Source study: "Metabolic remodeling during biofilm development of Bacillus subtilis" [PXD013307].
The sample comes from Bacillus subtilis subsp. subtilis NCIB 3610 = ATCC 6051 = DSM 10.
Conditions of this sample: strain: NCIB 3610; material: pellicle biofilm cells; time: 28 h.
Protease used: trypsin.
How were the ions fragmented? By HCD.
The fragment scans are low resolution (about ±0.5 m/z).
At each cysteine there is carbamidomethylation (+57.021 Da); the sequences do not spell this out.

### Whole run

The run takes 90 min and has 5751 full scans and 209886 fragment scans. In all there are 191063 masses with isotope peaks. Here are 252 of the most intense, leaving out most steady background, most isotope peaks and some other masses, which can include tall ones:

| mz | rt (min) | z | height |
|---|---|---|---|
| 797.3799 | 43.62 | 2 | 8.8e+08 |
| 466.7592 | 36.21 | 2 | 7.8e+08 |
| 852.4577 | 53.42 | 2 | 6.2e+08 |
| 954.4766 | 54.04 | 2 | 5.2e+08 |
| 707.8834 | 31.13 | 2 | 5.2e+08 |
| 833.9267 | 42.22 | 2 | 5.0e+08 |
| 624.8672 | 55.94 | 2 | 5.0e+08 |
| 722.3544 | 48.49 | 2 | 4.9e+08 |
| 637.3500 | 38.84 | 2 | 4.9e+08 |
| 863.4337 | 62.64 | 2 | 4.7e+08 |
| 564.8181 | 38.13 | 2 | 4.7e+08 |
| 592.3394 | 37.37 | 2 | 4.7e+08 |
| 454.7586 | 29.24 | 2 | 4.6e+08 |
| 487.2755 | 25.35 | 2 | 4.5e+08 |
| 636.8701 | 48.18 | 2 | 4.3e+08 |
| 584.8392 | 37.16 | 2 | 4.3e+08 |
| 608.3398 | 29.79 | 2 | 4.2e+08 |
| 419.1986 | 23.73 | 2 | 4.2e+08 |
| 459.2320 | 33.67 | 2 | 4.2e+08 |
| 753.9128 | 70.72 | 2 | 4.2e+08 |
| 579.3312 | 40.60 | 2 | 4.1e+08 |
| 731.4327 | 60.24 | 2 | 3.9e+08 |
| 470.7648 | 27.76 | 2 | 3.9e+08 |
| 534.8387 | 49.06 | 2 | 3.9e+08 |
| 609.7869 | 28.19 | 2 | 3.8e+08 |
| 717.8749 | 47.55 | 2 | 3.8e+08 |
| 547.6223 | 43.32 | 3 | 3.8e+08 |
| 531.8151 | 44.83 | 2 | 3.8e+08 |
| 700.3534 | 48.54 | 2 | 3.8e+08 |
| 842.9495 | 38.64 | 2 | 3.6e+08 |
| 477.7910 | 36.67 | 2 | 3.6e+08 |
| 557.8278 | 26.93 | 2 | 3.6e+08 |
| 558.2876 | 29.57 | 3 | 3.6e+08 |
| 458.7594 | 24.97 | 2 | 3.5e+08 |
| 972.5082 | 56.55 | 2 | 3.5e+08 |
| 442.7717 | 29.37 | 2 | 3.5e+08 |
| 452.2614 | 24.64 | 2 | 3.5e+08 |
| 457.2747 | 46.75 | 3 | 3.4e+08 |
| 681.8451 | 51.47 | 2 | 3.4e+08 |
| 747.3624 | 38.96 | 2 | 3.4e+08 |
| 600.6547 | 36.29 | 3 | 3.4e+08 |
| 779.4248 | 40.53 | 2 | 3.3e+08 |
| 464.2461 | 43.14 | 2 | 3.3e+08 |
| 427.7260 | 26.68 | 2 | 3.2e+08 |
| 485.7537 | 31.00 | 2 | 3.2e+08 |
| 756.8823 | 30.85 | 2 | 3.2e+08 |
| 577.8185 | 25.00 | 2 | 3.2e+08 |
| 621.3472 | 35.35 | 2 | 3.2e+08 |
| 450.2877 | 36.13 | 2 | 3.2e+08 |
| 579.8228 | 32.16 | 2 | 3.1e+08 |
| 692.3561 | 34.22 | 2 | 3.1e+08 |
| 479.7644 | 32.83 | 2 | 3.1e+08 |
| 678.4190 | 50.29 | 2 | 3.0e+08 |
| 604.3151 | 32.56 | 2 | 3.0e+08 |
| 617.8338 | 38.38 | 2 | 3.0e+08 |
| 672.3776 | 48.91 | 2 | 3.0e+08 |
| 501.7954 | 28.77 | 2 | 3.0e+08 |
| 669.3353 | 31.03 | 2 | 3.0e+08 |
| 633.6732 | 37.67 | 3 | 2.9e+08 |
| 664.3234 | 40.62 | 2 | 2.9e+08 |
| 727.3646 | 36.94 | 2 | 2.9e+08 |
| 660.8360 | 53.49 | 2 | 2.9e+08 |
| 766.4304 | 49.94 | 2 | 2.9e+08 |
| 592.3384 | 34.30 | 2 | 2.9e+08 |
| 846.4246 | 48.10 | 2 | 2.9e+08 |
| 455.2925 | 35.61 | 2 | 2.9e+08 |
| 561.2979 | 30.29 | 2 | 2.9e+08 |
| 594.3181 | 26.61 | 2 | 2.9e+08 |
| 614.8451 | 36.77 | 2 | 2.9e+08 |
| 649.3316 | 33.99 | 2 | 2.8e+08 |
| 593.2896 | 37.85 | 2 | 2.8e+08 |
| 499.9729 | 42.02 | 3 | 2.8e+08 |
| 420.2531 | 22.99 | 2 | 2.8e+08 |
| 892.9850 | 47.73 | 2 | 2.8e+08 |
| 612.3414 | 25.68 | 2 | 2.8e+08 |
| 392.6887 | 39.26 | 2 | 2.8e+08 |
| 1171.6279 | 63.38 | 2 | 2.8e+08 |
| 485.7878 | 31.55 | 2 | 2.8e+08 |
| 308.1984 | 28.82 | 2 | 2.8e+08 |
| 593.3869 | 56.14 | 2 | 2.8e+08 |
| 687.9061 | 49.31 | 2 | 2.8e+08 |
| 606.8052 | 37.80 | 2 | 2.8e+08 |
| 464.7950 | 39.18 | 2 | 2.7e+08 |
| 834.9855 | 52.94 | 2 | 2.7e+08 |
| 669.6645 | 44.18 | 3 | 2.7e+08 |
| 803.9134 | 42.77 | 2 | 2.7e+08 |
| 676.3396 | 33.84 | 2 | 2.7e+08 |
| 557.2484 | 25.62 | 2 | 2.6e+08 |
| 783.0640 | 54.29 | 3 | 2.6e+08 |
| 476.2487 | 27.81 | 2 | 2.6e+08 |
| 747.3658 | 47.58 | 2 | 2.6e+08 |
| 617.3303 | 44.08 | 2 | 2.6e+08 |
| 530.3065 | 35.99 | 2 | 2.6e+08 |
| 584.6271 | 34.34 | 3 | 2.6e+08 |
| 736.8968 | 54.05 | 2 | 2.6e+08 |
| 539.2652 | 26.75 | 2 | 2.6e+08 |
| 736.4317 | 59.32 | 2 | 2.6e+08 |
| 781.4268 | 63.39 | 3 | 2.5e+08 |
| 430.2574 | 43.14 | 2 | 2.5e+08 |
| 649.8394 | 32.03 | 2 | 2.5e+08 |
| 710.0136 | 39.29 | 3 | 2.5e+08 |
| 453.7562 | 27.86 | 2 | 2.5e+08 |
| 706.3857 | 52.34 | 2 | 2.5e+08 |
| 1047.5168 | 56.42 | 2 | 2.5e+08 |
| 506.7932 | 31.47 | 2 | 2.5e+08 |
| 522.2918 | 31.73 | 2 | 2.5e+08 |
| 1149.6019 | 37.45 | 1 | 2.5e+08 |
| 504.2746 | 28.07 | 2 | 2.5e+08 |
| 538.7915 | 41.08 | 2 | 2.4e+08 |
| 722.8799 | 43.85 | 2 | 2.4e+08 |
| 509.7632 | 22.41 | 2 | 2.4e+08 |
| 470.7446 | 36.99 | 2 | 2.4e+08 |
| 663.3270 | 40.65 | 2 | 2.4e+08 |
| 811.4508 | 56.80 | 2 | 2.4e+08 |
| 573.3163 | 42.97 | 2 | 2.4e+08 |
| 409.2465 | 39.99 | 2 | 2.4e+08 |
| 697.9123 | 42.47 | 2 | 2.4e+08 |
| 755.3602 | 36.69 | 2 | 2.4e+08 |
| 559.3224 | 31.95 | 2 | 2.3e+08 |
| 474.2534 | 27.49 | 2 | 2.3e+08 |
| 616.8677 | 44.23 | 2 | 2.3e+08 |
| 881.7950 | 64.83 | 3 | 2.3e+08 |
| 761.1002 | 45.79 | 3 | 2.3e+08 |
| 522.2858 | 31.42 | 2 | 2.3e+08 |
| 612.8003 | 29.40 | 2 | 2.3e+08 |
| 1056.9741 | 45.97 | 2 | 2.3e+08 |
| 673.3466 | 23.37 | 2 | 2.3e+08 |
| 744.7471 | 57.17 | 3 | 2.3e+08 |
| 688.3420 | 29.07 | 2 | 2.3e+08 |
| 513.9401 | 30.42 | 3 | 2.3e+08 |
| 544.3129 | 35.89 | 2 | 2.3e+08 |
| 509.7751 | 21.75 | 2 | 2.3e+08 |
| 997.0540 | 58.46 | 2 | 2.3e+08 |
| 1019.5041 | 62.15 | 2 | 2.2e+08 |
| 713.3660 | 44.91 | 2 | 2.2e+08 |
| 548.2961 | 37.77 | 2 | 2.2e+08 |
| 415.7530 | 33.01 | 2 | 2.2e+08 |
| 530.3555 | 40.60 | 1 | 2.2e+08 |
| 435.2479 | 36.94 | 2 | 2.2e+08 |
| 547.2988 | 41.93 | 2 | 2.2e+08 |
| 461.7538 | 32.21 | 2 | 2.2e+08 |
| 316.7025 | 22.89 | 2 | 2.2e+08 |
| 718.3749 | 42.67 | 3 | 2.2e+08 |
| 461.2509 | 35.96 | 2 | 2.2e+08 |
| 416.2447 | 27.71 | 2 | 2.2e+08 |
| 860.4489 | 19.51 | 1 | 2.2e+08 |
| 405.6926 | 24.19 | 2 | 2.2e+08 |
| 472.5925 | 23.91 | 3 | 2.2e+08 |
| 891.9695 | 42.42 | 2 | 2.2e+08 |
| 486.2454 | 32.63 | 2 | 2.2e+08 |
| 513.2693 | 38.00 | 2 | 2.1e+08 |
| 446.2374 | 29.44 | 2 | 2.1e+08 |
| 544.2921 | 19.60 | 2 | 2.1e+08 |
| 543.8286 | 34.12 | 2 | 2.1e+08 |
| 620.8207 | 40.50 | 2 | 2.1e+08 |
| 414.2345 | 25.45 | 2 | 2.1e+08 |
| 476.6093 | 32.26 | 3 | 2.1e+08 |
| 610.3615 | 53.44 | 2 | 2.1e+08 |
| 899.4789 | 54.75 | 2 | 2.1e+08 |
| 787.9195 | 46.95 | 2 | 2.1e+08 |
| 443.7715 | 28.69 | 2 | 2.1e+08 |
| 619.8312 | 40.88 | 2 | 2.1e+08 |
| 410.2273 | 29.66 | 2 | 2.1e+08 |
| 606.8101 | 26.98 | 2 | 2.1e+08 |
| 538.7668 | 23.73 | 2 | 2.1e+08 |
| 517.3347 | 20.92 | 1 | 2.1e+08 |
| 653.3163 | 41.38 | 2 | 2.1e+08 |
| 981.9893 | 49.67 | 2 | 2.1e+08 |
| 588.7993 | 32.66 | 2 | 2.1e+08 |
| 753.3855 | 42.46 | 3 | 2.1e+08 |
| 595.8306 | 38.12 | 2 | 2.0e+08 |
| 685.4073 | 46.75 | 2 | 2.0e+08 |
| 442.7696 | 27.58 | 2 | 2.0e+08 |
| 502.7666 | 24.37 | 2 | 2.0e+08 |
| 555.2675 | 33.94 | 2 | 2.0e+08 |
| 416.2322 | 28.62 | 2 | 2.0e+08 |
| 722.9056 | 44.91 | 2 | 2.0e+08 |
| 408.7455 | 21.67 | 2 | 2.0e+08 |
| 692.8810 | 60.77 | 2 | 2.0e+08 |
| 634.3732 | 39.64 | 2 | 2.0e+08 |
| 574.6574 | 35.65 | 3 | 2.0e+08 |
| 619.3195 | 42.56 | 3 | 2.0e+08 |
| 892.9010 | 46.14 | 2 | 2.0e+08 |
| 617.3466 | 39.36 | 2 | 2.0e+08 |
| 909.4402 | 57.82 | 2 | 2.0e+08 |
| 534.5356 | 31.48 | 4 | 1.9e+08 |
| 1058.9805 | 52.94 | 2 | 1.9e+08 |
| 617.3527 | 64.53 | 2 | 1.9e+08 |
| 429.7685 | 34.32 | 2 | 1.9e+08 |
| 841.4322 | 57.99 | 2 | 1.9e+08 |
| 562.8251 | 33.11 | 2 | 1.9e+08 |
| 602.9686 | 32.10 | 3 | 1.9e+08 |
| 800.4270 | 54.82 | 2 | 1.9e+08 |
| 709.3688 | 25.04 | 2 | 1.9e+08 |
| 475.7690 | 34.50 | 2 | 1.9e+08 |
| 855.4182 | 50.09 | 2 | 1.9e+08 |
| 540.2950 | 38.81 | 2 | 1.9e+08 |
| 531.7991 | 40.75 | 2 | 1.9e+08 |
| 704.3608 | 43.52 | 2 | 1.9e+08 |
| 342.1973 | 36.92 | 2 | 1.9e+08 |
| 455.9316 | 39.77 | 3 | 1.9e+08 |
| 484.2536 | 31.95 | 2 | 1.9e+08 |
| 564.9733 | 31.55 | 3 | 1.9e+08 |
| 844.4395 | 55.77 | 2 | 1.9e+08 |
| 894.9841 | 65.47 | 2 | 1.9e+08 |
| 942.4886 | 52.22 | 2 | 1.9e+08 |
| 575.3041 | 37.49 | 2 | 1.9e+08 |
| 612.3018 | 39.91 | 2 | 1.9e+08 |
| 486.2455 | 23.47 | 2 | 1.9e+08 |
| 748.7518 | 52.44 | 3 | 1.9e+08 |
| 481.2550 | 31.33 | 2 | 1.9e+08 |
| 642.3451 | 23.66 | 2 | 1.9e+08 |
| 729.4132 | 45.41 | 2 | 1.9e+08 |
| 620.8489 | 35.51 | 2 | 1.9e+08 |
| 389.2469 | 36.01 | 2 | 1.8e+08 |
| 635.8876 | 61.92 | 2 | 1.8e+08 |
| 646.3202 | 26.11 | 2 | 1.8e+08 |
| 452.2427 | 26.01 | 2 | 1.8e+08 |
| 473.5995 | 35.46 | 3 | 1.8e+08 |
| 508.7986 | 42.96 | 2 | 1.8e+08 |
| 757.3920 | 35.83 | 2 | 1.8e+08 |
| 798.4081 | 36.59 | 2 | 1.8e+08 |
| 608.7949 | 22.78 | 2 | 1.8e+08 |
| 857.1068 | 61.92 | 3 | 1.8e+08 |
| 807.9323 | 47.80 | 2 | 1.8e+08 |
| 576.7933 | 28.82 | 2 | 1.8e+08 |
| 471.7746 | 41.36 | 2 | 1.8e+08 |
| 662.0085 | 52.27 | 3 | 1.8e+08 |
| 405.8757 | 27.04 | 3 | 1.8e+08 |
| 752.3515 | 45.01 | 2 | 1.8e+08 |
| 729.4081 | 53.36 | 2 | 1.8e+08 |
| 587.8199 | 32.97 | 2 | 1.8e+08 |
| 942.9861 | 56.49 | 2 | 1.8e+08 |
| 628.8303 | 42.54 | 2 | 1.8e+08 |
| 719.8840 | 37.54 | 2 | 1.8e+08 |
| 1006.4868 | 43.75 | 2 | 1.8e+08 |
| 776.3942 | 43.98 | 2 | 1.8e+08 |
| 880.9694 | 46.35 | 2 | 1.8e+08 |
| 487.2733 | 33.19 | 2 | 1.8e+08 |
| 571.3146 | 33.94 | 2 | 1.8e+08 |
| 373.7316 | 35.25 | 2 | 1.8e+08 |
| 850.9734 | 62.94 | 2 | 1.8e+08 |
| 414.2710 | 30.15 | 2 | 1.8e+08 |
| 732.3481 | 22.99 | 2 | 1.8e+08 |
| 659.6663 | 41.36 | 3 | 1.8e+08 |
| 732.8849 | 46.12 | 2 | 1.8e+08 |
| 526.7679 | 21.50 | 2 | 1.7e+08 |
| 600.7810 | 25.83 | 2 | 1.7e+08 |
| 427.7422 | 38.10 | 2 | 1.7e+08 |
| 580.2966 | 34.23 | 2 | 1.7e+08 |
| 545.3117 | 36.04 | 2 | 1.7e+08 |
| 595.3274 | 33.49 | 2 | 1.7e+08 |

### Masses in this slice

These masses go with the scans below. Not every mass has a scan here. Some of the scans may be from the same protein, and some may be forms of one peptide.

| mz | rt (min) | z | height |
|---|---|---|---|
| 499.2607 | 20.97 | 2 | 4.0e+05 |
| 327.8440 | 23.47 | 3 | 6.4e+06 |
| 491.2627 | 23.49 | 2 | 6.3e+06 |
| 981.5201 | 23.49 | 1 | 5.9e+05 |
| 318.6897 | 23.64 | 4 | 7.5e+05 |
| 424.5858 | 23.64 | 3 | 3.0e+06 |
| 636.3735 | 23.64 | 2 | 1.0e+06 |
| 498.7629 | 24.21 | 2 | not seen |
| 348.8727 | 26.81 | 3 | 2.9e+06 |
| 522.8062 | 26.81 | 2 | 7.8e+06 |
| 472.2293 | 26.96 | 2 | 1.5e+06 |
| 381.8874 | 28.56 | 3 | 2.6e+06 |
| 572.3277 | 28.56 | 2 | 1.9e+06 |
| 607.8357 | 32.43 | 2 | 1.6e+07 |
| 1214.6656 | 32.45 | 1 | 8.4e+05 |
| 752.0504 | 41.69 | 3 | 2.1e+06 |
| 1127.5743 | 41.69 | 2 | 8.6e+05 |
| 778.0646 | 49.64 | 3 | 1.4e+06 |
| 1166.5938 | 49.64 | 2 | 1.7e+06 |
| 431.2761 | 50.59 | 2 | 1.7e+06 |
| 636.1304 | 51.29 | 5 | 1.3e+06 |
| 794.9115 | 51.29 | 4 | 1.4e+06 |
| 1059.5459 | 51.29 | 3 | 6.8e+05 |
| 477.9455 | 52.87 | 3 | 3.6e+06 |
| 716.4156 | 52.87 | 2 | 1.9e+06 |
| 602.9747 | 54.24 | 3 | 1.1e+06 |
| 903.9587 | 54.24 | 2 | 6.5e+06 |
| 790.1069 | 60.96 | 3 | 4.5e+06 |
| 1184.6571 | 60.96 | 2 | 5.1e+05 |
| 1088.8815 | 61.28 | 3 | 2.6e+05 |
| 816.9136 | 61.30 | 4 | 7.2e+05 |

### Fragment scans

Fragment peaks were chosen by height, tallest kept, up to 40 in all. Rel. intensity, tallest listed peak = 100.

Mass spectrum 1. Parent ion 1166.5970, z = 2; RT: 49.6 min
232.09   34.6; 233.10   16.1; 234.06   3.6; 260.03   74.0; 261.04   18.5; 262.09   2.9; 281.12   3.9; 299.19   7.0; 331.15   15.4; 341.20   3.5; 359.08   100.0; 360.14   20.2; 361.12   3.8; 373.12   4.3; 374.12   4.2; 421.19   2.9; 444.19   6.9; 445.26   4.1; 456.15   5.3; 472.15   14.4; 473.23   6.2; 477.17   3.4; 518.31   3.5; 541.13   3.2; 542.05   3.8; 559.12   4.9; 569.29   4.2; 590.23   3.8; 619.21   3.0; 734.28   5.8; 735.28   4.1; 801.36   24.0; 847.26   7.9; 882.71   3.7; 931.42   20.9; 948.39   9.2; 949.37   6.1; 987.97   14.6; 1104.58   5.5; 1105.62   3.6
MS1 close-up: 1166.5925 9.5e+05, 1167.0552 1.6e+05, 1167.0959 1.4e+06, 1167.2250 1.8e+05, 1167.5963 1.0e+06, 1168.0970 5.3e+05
Suggested sequence: CVVLPYPSNPTGVTLSEEELK - 98%
From: Probable N-acetyl-LL-diaminopimelate aminotransferase (dapX, P16524)
What each peak is: 359.08: b3 | 260.03: b2 or y2 | 232.09: a2 | 801.36: a7 | 931.42: y8-NH3 or y17++ | 360.14: b3 M+1 | 331.15: a3 | 987.97: y18++ | 472.15: b4 | 948.39: y8 | 847.26: y7 | 444.19: a4 | 473.23: b4 M+1 | 949.37: y8 M+1 | 734.28: y6 | 1104.58: y10 | 569.29: b5 | 1105.62: y10 M+1 | 341.20: b3-H2O | 518.31: y4

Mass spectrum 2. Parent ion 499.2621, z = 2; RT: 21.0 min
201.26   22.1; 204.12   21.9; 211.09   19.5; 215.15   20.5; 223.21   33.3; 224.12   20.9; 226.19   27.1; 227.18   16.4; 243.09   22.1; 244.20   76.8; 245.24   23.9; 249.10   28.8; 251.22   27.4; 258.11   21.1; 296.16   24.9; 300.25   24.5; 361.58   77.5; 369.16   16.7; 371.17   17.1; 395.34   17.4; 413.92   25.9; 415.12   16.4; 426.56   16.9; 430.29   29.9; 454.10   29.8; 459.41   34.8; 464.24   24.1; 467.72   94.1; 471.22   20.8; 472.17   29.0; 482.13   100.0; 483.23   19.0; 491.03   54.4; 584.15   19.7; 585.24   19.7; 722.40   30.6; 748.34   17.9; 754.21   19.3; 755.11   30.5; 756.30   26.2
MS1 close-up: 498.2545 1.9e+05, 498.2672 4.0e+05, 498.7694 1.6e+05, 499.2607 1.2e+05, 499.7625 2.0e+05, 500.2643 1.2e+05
Suggested sequence: M[+15.9949]EHLLNPK - 99%
From: Probable N-acetyl-LL-diaminopimelate aminotransferase (dapX, P16524)
What each peak is: 361.58: y6++ | 244.20: y2 | 249.10: a2 | 226.19: y2-H2O | 471.22: y4 | 754.21: b6

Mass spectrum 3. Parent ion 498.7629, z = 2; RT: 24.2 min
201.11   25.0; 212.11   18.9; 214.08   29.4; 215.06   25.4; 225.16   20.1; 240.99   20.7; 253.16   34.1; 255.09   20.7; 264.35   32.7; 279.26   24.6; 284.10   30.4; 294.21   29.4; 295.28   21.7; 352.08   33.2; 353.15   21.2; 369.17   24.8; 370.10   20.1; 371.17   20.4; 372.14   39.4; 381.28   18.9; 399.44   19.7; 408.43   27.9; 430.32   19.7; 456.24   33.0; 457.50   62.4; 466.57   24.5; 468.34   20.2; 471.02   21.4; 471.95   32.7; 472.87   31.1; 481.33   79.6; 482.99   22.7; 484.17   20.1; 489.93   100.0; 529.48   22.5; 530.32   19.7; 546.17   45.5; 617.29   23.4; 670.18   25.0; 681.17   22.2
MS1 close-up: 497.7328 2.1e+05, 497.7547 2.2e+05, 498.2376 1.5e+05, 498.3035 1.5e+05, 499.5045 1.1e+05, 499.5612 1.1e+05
Suggested sequence: QAVQLYM[+15.9949]K - 90%
From: Probable N-acetyl-LL-diaminopimelate aminotransferase (dapX, P16524)
What each peak is: 489.93: precursor-H2O++ | 294.21: y2 | 399.44: y6++

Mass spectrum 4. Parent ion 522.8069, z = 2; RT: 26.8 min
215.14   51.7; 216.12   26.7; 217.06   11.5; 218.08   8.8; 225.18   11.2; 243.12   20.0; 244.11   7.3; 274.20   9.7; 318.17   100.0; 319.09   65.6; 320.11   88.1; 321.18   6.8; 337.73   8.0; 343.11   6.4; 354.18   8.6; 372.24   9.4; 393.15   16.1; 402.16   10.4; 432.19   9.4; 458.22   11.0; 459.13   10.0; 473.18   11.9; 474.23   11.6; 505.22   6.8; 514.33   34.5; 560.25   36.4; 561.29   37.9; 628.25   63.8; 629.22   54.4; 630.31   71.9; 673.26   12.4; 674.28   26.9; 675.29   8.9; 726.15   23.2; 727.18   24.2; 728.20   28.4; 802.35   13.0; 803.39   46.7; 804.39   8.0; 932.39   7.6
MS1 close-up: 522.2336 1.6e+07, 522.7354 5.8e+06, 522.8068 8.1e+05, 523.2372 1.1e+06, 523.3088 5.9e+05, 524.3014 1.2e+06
Suggested sequence: EIEISGIRK - 99%
From: Probable N-acetyl-LL-diaminopimelate aminotransferase (dapX, P16524)
What each peak is: 215.14: a2 | 560.25: y5 | 243.12: b2 | 802.35: y7 | 673.26: y6 | 473.18: y4 | 225.18: b2-H2O | 458.22: y8++ | 402.16: y7++ | 354.18: b3-H2O

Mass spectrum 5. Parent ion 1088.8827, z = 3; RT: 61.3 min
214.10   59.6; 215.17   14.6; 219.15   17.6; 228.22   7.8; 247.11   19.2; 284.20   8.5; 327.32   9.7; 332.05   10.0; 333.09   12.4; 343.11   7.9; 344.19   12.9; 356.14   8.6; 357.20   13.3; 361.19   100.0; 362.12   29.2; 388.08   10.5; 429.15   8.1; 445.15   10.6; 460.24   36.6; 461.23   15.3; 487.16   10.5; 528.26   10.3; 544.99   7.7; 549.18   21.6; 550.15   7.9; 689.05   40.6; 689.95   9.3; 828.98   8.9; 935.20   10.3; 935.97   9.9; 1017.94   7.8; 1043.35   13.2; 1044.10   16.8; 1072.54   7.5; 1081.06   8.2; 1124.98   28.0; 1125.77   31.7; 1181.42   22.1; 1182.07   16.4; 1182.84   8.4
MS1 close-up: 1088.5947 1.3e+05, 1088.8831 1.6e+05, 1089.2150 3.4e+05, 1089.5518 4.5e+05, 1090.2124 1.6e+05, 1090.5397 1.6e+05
Suggested sequence: NVFVLSDEIYSELTYDRPHYSIATYLR - 90%
From: Probable N-acetyl-LL-diaminopimelate aminotransferase (dapX, P16524)
What each peak is: 361.19: b3 | 214.10: b2 | 689.05: y11++ | 460.24: b4 | 362.12: b3 M+1 | 1124.98: y18++ | 1181.42: y19++ | 461.23: b4 M+1 | 1043.35: y17++ | 344.19: b3-NH3 | 333.09: a3 | 935.20: y15++ | 343.11: b3-H2O | 1017.94: y25+++

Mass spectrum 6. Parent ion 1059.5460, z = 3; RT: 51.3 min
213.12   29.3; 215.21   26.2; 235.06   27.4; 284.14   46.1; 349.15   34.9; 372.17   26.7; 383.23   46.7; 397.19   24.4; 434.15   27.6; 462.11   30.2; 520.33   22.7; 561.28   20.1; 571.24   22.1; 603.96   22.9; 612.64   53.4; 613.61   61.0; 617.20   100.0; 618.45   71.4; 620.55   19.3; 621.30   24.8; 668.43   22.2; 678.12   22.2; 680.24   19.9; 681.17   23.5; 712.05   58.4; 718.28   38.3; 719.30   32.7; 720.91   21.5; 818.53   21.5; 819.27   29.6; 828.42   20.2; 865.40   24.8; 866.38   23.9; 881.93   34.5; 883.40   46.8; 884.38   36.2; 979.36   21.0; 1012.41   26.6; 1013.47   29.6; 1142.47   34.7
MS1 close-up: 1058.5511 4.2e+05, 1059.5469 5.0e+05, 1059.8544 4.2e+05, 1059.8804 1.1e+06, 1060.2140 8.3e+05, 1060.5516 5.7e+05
Suggested sequence: FSNLVAQHEDVISLTIGQPDFFTPHHVK - 99%
From: Probable N-acetyl-LL-diaminopimelate aminotransferase (dapX, P16524)
What each peak is: 617.20: y5 | 612.64: y10++ | 383.23: y3 | 718.28: y6 | 349.15: b3 | 462.11: b4 | 434.15: a4 | 235.06: b2 | 1012.41: y8 | 865.40: y7 | 520.33: y4 | 571.24: b10++ | 720.91: b13++ | 828.42: b15++ | 561.28: b5

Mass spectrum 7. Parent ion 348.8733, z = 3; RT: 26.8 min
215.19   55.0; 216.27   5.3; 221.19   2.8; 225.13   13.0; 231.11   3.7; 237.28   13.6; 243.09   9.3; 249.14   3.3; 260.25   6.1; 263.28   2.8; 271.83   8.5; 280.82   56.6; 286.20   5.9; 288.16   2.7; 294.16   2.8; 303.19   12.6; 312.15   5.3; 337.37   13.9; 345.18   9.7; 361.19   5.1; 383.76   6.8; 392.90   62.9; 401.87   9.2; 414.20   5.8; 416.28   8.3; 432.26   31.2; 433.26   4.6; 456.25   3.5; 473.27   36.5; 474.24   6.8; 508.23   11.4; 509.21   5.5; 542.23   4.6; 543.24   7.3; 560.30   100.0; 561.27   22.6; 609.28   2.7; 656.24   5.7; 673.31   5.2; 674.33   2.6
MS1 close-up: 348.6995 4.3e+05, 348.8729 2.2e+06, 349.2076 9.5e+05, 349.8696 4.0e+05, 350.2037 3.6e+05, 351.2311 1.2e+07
Same neutral mass as scan 4, in a different charge state and at about the same time. Recurring here: scan 4's b2, y4, y5, y6 and y7++.
Suggested sequence: EIEISGIRK - 99%
From: Probable N-acetyl-LL-diaminopimelate aminotransferase (dapX, P16524)
What each peak is: 560.30: y5 | 280.82: y5++ | 215.19: a2 | 473.27: y4 | 561.27: y5 M+1 | 337.37: y6++ | 237.28: y4++ | 225.13: b2-H2O or y6+++ | 303.19: y2 | 243.09: b2 | 401.87: y7++ | 271.83: y5-H2O++ | 416.28: y3 | 543.24: y5-NH3 | 474.24: y4 M+1 | 286.20: y2-NH3 | 673.31: y6 | 456.25: y4-NH3 | 674.33: y6 M+1

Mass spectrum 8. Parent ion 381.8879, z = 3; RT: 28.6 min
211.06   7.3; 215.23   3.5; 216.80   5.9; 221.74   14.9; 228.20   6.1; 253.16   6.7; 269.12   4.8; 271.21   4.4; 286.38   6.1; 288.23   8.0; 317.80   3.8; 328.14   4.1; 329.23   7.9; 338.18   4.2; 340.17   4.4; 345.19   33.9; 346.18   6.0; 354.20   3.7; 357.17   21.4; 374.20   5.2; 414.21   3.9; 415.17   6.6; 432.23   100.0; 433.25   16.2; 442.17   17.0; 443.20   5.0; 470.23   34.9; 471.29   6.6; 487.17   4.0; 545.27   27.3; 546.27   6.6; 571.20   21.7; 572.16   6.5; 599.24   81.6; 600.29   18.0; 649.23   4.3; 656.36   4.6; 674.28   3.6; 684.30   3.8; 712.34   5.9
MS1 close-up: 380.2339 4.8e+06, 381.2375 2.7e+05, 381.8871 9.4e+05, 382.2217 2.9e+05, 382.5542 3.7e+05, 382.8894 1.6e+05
Suggested sequence: AREIEISGIR - 99%
From: Probable N-acetyl-LL-diaminopimelate aminotransferase (dapX, P16524)
What each peak is: 432.23: y4 | 599.24: b5 | 470.23: b4 | 345.19: y3 | 545.27: y5 | 357.17: b3 | 600.29: b5 M+1 | 442.17: a4 | 433.25: y4 M+1 | 288.23: y2 | 211.06: b2-NH3 | 415.17: y4-NH3 | 546.27: y5 M+1 | 471.29: b4 M+1 | 228.20: b2 | 712.34: b6 | 656.36: y6-H2O | 340.17: b3-NH3 | 328.14: y3-NH3 | 414.21: y4-H2O | 674.28: y6

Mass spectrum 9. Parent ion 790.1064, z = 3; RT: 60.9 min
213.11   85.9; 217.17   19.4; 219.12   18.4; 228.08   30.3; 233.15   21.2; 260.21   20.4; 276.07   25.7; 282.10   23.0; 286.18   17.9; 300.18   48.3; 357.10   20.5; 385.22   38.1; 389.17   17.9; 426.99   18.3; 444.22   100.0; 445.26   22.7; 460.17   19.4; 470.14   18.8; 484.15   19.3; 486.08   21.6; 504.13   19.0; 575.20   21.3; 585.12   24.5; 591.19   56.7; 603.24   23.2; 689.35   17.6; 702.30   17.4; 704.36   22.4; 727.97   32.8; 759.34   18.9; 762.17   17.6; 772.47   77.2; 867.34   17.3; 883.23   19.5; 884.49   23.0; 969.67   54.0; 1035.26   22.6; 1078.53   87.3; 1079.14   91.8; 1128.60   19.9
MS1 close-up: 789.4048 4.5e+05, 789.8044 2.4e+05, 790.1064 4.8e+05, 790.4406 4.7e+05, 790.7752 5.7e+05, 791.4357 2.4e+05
Suggested sequence: LVSMGLDVVKPSGAFYIFPSIK - 99%
From: Probable N-acetyl-LL-diaminopimelate aminotransferase (dapX, P16524)
What each peak is: 444.22: y4 | 1078.53: y20++ | 213.11: b2 | 591.19: y5 | 969.67: y18++ | 300.18: b3 | 727.97: y13++ | 884.49: y16++ | 282.10: b3-H2O | 445.26: y4 M+1 | 1035.26: y19++ | 704.36: y6 | 260.21: y2 | 1128.60: y21++ | 460.17: a5 | 470.14: b5-H2O | 867.34: y7

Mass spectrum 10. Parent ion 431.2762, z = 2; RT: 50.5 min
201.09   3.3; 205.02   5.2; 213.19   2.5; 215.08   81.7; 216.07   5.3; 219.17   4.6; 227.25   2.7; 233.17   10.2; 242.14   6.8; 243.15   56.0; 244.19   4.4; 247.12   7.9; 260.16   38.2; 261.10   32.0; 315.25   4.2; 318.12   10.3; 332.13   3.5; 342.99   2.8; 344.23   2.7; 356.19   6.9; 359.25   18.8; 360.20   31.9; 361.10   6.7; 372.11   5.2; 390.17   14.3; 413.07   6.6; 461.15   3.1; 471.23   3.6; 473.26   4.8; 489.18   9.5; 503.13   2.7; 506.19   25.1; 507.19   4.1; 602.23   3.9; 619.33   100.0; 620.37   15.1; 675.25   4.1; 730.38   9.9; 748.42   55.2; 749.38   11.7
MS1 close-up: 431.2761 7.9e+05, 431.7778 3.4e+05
Suggested sequence: LELFVLK - 95%
From: Probable N-acetyl-LL-diaminopimelate aminotransferase (dapX, P16524) (or a close relative)
What each peak is: 619.33: y5 | 215.08: a2 | 243.15: b2 | 748.42: y6 | 260.16: y2 | 506.19: y4 | 359.25: y3 | 620.37: y5 M+1 | 749.38: y6 M+1 | 730.38: y6-H2O | 356.19: b3 | 242.14: y2-H2O | 507.19: y4 M+1 | 602.23: b5 | 503.13: b4

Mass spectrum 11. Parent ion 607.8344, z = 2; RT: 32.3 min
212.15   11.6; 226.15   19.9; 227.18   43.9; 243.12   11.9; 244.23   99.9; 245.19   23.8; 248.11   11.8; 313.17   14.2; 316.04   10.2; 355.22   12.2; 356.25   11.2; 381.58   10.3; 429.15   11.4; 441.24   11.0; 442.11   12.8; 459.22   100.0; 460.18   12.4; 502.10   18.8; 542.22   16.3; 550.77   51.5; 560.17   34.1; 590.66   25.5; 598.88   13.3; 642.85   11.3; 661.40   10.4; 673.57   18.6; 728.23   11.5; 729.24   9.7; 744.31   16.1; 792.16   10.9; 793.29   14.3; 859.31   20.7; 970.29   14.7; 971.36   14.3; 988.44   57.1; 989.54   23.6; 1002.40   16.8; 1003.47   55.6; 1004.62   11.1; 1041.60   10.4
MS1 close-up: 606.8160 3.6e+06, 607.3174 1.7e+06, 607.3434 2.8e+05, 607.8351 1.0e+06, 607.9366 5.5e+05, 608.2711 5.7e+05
Suggested sequence: LIEDALTPNTK - 99%
From: Probable N-acetyl-LL-diaminopimelate aminotransferase (dapX, P16524)
What each peak is: 459.22: y4 | 988.44: y9 | 227.18: b2 | 560.17: y5 | 989.54: y9 M+1 | 859.31: y8 | 673.57: y6 | 542.22: b5 | 744.31: y7 | 598.88: precursor-H2O++ | 442.11: y4-NH3 | 460.18: y4 M+1 | 248.11: y2 | 441.24: y4-H2O

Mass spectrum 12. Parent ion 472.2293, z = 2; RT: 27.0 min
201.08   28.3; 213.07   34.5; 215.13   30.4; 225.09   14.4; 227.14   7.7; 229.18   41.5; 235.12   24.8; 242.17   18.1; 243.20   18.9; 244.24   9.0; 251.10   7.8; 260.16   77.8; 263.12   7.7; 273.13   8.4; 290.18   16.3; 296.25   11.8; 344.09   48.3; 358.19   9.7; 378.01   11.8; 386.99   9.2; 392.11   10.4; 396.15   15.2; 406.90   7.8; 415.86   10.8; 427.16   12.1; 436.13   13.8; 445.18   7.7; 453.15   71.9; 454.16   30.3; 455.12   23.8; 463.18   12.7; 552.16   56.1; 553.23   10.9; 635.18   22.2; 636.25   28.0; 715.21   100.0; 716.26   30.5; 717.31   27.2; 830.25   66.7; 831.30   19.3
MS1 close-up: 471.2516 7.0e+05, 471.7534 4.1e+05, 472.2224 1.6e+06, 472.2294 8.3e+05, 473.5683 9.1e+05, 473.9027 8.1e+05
Suggested sequence: LDYVYDR - 99%
From: Probable N-acetyl-LL-diaminopimelate aminotransferase (dapX, P16524)
What each peak is: 715.21: y5 | 453.15: y3 | 830.25: y6 | 552.16: y4 | 229.18: b2 | 716.26: y5 M+1 | 454.16: y3 M+1 | 201.08: a2 | 636.25: b5-H2O | 831.30: y6 M+1 | 290.18: y2 | 436.13: y3-NH3 | 463.18: precursor-H2O++ | 553.23: y4 M+1 | 415.86: y6++ | 392.11: b3 | 358.19: y5++ | 273.13: y2-NH3 | 406.90: y6-H2O++

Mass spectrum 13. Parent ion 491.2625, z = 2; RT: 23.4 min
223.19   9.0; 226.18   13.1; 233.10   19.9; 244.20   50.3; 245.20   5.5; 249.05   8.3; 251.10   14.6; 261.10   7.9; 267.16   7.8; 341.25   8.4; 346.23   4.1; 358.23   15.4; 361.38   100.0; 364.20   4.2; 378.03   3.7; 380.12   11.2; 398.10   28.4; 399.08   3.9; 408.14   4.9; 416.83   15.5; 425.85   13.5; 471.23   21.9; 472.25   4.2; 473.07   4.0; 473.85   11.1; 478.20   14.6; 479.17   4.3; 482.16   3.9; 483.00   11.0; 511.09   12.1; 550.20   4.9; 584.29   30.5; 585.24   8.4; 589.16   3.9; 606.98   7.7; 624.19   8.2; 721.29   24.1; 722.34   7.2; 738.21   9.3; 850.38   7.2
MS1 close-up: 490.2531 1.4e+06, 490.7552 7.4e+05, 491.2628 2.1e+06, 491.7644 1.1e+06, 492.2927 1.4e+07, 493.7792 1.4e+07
Compared with scan 2, the neutral mass is about 16.00 Da lighter. The peaks in common include scan 2's y2, y4 and y6++. Moved by the same mass: scan 2's b6 to 738.21.
Suggested sequence: MEHLLNPK - 99%
From: Probable N-acetyl-LL-diaminopimelate aminotransferase (dapX, P16524)
What each peak is: 361.38: y6++ | 244.20: y2 | 584.29: y5 | 398.10: b3 | 721.29: y6 or b6-NH3 | 471.23: y4 | 233.10: a2 | 416.83: y7-H2O++ | 358.23: y3 | 425.85: y7++ | 226.18: y2-H2O | 511.09: b4 | 380.12: b3-H2O | 738.21: b6 | 341.25: y3-NH3 | 585.24: y5 M+1 | 624.19: b5 | 261.10: b2 | 850.38: y7 | 472.25: y4 M+1 | 399.08: b3 M+1 | 482.16: precursor-H2O++

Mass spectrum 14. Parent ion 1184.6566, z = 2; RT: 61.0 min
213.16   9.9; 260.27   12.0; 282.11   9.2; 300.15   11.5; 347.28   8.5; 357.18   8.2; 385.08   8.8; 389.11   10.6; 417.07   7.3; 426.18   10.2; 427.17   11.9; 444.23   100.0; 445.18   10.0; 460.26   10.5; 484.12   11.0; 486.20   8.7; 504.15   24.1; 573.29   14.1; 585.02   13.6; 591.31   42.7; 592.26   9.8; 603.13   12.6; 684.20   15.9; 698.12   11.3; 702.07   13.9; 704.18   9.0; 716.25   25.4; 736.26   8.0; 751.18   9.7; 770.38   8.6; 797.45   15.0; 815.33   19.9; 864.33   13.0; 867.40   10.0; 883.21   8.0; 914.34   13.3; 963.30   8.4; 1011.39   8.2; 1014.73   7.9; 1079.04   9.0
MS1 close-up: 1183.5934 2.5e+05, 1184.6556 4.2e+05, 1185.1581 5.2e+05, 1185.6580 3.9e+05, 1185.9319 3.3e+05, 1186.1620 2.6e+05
Same neutral mass as scan 9, at another charge and at about the same time. Shared peaks include scan 9's b2, b3, y2, y4, y5, y6 and y7.
Suggested sequence: LVSMGLDVVKPSGAFYIFPSIK - 98%
From: Probable N-acetyl-LL-diaminopimelate aminotransferase (dapX, P16524)
What each peak is: 444.23: y4 | 591.31: y5 | 716.25: b7 | 815.33: b8 | 797.45: b8-H2O | 573.29: a6 or y5-H2O | 914.34: b9 | 260.27: y2 | 427.17: y4-NH3 | 300.15: b3 | 460.26: a5 | 426.18: y4-H2O | 867.40: y7 | 445.18: y4 M+1 | 213.16: b2 | 592.26: y5 M+1 | 282.11: b3-H2O | 704.18: y6 | 347.28: y3

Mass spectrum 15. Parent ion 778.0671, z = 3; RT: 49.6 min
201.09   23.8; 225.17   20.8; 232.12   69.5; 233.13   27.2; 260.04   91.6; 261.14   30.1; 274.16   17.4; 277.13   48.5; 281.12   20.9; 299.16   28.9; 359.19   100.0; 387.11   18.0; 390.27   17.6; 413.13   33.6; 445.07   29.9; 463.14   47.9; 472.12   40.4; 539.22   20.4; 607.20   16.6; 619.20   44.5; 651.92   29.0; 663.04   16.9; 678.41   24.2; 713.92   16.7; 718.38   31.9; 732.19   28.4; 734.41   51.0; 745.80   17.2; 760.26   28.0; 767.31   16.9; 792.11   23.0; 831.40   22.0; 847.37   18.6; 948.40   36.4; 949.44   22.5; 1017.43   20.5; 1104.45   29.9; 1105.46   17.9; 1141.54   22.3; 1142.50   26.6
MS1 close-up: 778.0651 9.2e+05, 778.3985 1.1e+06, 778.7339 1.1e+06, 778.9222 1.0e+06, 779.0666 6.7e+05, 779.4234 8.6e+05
Same neutral mass as scan 1, at another charge and at about the same time. The peaks in common include that scan's b3, b4, y6, y7, y8 and y10.
Suggested sequence: CVVLPYPSNPTGVTLSEEELK - 90%
From: Probable N-acetyl-LL-diaminopimelate aminotransferase (dapX, P16524)
What each peak is: 359.19: b3 | 260.04: y2 or b2 | 232.12: a2 | 734.41: y6 | 472.12: b4 | 948.40: y8 | 1104.45: y10 | 651.92: y12++ | 732.19: b6 | 949.44: y8 M+1 | 847.37: y7 | 1105.46: y10 M+1

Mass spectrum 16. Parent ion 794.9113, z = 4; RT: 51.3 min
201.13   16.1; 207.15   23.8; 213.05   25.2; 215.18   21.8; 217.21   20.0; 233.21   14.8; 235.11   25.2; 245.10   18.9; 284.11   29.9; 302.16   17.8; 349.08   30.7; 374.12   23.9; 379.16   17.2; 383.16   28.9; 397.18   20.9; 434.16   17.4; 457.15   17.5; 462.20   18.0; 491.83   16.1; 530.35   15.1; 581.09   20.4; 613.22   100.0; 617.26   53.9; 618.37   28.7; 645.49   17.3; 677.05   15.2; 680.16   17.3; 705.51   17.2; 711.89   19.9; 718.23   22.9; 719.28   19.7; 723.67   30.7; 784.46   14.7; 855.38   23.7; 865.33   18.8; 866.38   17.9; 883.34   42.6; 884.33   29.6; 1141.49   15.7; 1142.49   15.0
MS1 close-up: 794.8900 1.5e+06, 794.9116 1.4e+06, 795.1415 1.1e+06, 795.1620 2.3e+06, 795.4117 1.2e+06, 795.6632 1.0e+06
The same neutral mass as scan 6, at another charge and at about the same time. Recurring here: scan 6's b2, b3, b4, y3, y5, y6 and y7.
Suggested sequence: FSNLVAQHEDVISLTIGQPDFFTPHHVK - 90%
From: Probable N-acetyl-LL-diaminopimelate aminotransferase (dapX, P16524)
What each peak is: 613.22: y10++ | 617.26: y5 | 349.08: b3 | 383.16: y3 | 618.37: y5 M+1 | 235.11: b2 | 718.23: y6 | 865.33: y7 | 462.20: b4 | 434.16: a4 | 705.51: y12++ | 1141.49: b10 | 677.05: y11++ or b12++

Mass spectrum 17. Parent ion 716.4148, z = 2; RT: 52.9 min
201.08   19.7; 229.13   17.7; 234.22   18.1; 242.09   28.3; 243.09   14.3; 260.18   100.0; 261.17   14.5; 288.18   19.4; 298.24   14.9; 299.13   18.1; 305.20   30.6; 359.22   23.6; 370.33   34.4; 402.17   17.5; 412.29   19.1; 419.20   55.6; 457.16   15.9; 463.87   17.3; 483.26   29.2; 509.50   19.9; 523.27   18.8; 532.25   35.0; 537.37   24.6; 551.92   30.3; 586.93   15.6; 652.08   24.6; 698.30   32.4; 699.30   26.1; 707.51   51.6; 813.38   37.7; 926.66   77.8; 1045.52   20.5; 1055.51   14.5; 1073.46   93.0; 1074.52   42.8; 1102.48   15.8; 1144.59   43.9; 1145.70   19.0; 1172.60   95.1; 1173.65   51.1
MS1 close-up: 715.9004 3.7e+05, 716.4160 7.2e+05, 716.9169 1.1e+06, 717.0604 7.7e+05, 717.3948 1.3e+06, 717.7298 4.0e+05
Compared with scan 10, this peptide measures about 570.28 Da heavier. Shared peaks include scan 10's y2 and y3. Shifted by that mass: that scan's b2 to 813.38 (b7 here), b4 to 1073.46 (b9 here), b5 to 1172.60 (b10 here).
Suggested sequence: EGLDRLELFVLK - 99%
From: Probable N-acetyl-LL-diaminopimelate aminotransferase (dapX, P16524)
What each peak is: 260.18: y2 | 1172.60: b10 | 1073.46: b9 | 707.51: precursor-H2O++ | 1173.65: b10 M+1 | 1074.52: b9 M+1 | 813.38: b7 | 242.09: y2-H2O | 537.37: b9++ | 652.08: y11++ | 359.22: y3 | 1045.52: a9 | 509.50: y8++ | 463.87: b8++ | 586.93: b10++ | 1055.51: b9-H2O

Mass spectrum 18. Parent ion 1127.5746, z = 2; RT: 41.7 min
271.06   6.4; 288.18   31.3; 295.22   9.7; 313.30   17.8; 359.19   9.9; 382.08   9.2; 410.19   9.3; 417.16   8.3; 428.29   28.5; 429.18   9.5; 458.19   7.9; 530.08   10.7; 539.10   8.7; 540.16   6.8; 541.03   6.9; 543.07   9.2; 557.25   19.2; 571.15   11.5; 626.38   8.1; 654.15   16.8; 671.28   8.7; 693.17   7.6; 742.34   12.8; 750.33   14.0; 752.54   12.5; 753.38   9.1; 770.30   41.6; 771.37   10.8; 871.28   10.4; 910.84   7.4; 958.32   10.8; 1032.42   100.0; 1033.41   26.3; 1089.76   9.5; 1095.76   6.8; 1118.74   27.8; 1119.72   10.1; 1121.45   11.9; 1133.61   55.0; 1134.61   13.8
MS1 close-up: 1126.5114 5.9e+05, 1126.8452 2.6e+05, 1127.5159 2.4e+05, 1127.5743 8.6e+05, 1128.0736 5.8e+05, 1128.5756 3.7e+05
Suggested sequence: KAIDENVTSYTPNAGYLELR - 99%
From: Probable N-acetyl-LL-diaminopimelate aminotransferase (dapX, P16524)
What each peak is: 1032.42: y9 | 1133.61: y10 | 770.30: b7 | 288.18: y2 | 428.29: b4 | 1118.74: precursor-H2O++ | 1033.41: y9 M+1 | 557.25: b5 | 313.30: b3 | 654.15: b6-NH3 | 750.33: y6 | 1134.61: y10 M+1 | 742.34: a7 | 1121.45: b10 | 771.37: b7 M+1 | 958.32: b9 | 530.08: y4 | 871.28: b8 | 295.22: b3-H2O | 429.18: b4 M+1 | 410.19: b4-H2O | 539.10: b5-H2O | 671.28: b6 | 417.16: y3 | 693.17: y5 | 271.06: y2-NH3

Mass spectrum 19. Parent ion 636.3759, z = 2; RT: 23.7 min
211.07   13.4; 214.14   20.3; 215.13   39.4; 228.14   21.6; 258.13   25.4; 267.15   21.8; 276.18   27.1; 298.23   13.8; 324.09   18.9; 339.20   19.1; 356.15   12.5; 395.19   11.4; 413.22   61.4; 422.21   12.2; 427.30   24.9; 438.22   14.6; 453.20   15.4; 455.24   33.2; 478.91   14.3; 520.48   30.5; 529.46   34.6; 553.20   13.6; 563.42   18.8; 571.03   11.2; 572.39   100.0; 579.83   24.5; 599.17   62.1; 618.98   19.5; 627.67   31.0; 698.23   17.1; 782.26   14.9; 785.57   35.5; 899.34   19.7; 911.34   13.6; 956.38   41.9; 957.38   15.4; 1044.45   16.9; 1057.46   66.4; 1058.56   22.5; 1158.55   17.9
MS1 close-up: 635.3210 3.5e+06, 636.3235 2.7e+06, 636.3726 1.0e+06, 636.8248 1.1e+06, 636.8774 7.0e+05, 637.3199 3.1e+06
Suggested sequence: AREIEISGIRK - 90%
From: Probable N-acetyl-LL-diaminopimelate aminotransferase (dapX, P16524)
What each peak is: 599.17: b5 | 455.24: y4-H2O | 627.67: precursor-H2O++ | 228.14: b2 | 339.20: b3-H2O | 563.42: b10++ | 1044.45: y9 | 453.20: b4-NH3 | 782.26: b7-NH3 | 211.07: b2-NH3

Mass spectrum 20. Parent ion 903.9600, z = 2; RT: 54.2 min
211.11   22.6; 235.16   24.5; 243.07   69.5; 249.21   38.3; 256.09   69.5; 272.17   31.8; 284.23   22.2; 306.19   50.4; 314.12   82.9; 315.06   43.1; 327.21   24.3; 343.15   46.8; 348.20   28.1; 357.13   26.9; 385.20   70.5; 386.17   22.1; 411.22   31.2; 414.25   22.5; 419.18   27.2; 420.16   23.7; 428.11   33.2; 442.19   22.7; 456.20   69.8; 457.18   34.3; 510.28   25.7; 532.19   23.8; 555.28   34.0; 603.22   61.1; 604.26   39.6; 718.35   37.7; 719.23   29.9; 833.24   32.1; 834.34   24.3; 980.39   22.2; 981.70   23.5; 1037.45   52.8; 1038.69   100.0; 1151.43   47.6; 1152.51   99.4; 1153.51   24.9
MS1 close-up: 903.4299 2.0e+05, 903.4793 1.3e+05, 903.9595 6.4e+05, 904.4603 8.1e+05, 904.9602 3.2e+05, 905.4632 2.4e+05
Suggested sequence: AALEAVTNGFDDALIMR - 99%
From: Probable N-acetyl-LL-diaminopimelate aminotransferase (dapX, P16524)
What each peak is: 385.20: b4 | 456.20: b5 | 256.09: b3 | 603.22: y5 | 1037.45: y9 | 306.19: y2 | 1151.43: y10 | 718.35: y6 | 555.28: b6 | 833.24: y7 or y15++ | 419.18: y3 | 357.13: a4 | 510.28: y9-H2O++ | 532.19: y4 | 980.39: y8 | 386.17: b4 M+1

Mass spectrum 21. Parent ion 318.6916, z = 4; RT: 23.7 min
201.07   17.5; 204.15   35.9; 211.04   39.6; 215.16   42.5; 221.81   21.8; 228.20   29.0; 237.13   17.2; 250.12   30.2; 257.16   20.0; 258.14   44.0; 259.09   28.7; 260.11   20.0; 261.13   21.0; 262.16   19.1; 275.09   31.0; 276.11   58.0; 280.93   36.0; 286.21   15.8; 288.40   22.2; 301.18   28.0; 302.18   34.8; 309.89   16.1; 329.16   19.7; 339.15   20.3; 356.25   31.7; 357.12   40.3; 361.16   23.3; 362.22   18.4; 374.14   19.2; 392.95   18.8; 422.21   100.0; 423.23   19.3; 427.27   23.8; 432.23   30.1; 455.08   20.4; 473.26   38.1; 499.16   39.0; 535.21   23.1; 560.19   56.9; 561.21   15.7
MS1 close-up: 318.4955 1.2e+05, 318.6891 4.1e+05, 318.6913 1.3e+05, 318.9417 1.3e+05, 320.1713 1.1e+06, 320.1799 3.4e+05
Compared with scan 8, this peptide measures about 128.10 Da heavier. Recurring here: scan 8's b2. Moved by the same mass: that scan's y3 to 473.26 (y4 here), y4 to 560.19 (y5 here).
Suggested sequence: AREIEISGIRK - 90%
From: Probable N-acetyl-LL-diaminopimelate aminotransferase (dapX, P16524)
What each peak is: 560.19: y5 | 357.12: b3 or b6++ | 473.26: y4 | 280.93: y5++ | 228.20: b2 | 339.15: b3-H2O | 329.16: a3 | 561.21: y5 M+1

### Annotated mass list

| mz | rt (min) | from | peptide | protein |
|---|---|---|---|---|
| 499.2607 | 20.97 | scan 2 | M[+15.9949]EHLLNPK | dapX |
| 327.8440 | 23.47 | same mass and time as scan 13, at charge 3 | MEHLLNPK | dapX |
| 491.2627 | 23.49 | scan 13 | MEHLLNPK | dapX |
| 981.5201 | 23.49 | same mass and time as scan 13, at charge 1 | MEHLLNPK | dapX |
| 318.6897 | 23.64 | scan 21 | AREIEISGIRK | dapX |
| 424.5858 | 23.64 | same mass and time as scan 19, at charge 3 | AREIEISGIRK | dapX |
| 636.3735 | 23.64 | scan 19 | AREIEISGIRK | dapX |
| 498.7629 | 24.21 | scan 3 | QAVQLYM[+15.9949]K | dapX |
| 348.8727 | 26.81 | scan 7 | EIEISGIRK | dapX |
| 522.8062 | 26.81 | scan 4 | EIEISGIRK | dapX |
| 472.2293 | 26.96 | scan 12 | LDYVYDR | dapX |
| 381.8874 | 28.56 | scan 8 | AREIEISGIR | dapX |
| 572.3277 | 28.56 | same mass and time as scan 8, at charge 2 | AREIEISGIR | dapX |
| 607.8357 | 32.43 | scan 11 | LIEDALTPNTK | dapX |
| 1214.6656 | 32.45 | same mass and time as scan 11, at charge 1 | LIEDALTPNTK | dapX |
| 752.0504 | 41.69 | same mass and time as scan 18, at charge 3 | KAIDENVTSYTPNAGYLELR | dapX |
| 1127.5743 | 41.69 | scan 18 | KAIDENVTSYTPNAGYLELR | dapX |
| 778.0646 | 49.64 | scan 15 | CVVLPYPSNPTGVTLSEEELK | dapX |
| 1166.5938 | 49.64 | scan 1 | CVVLPYPSNPTGVTLSEEELK | dapX |
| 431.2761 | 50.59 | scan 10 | LELFVLK | dapX (or a close relative) |
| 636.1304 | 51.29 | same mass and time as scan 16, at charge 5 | FSNLVAQHEDVISLTIGQPDFFTPHHVK | dapX |
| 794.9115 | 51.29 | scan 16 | FSNLVAQHEDVISLTIGQPDFFTPHHVK | dapX |
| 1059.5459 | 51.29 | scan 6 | FSNLVAQHEDVISLTIGQPDFFTPHHVK | dapX |
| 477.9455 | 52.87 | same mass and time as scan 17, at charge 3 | EGLDRLELFVLK | dapX |
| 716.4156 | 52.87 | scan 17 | EGLDRLELFVLK | dapX |
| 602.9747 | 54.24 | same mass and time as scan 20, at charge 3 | AALEAVTNGFDDALIMR | dapX |
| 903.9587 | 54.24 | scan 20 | AALEAVTNGFDDALIMR | dapX |
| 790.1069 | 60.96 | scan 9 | LVSMGLDVVKPSGAFYIFPSIK | dapX |
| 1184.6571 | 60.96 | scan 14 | LVSMGLDVVKPSGAFYIFPSIK | dapX |
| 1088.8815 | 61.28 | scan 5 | NVFVLSDEIYSELTYDRPHYSIATYLR | dapX |
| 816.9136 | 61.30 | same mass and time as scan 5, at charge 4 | NVFVLSDEIYSELTYDRPHYSIATYLR | dapX |

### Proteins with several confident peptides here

- Scans 1, 2, 3, 4, 5, 6, 7, 8, 9, 10, 11, 12, 13, 14, 15, 16, 17, 18, 19, 20 and 21: 15 peptides of Probable N-acetyl-LL-diaminopimelate aminotransferase (dapX, P16524). These scans cover residues 1-47, 52-79, 153-184, 194-220, 271-287, 294-322 and 370-381 of its 393 residues. 1 of the peptides could also come from a close relative.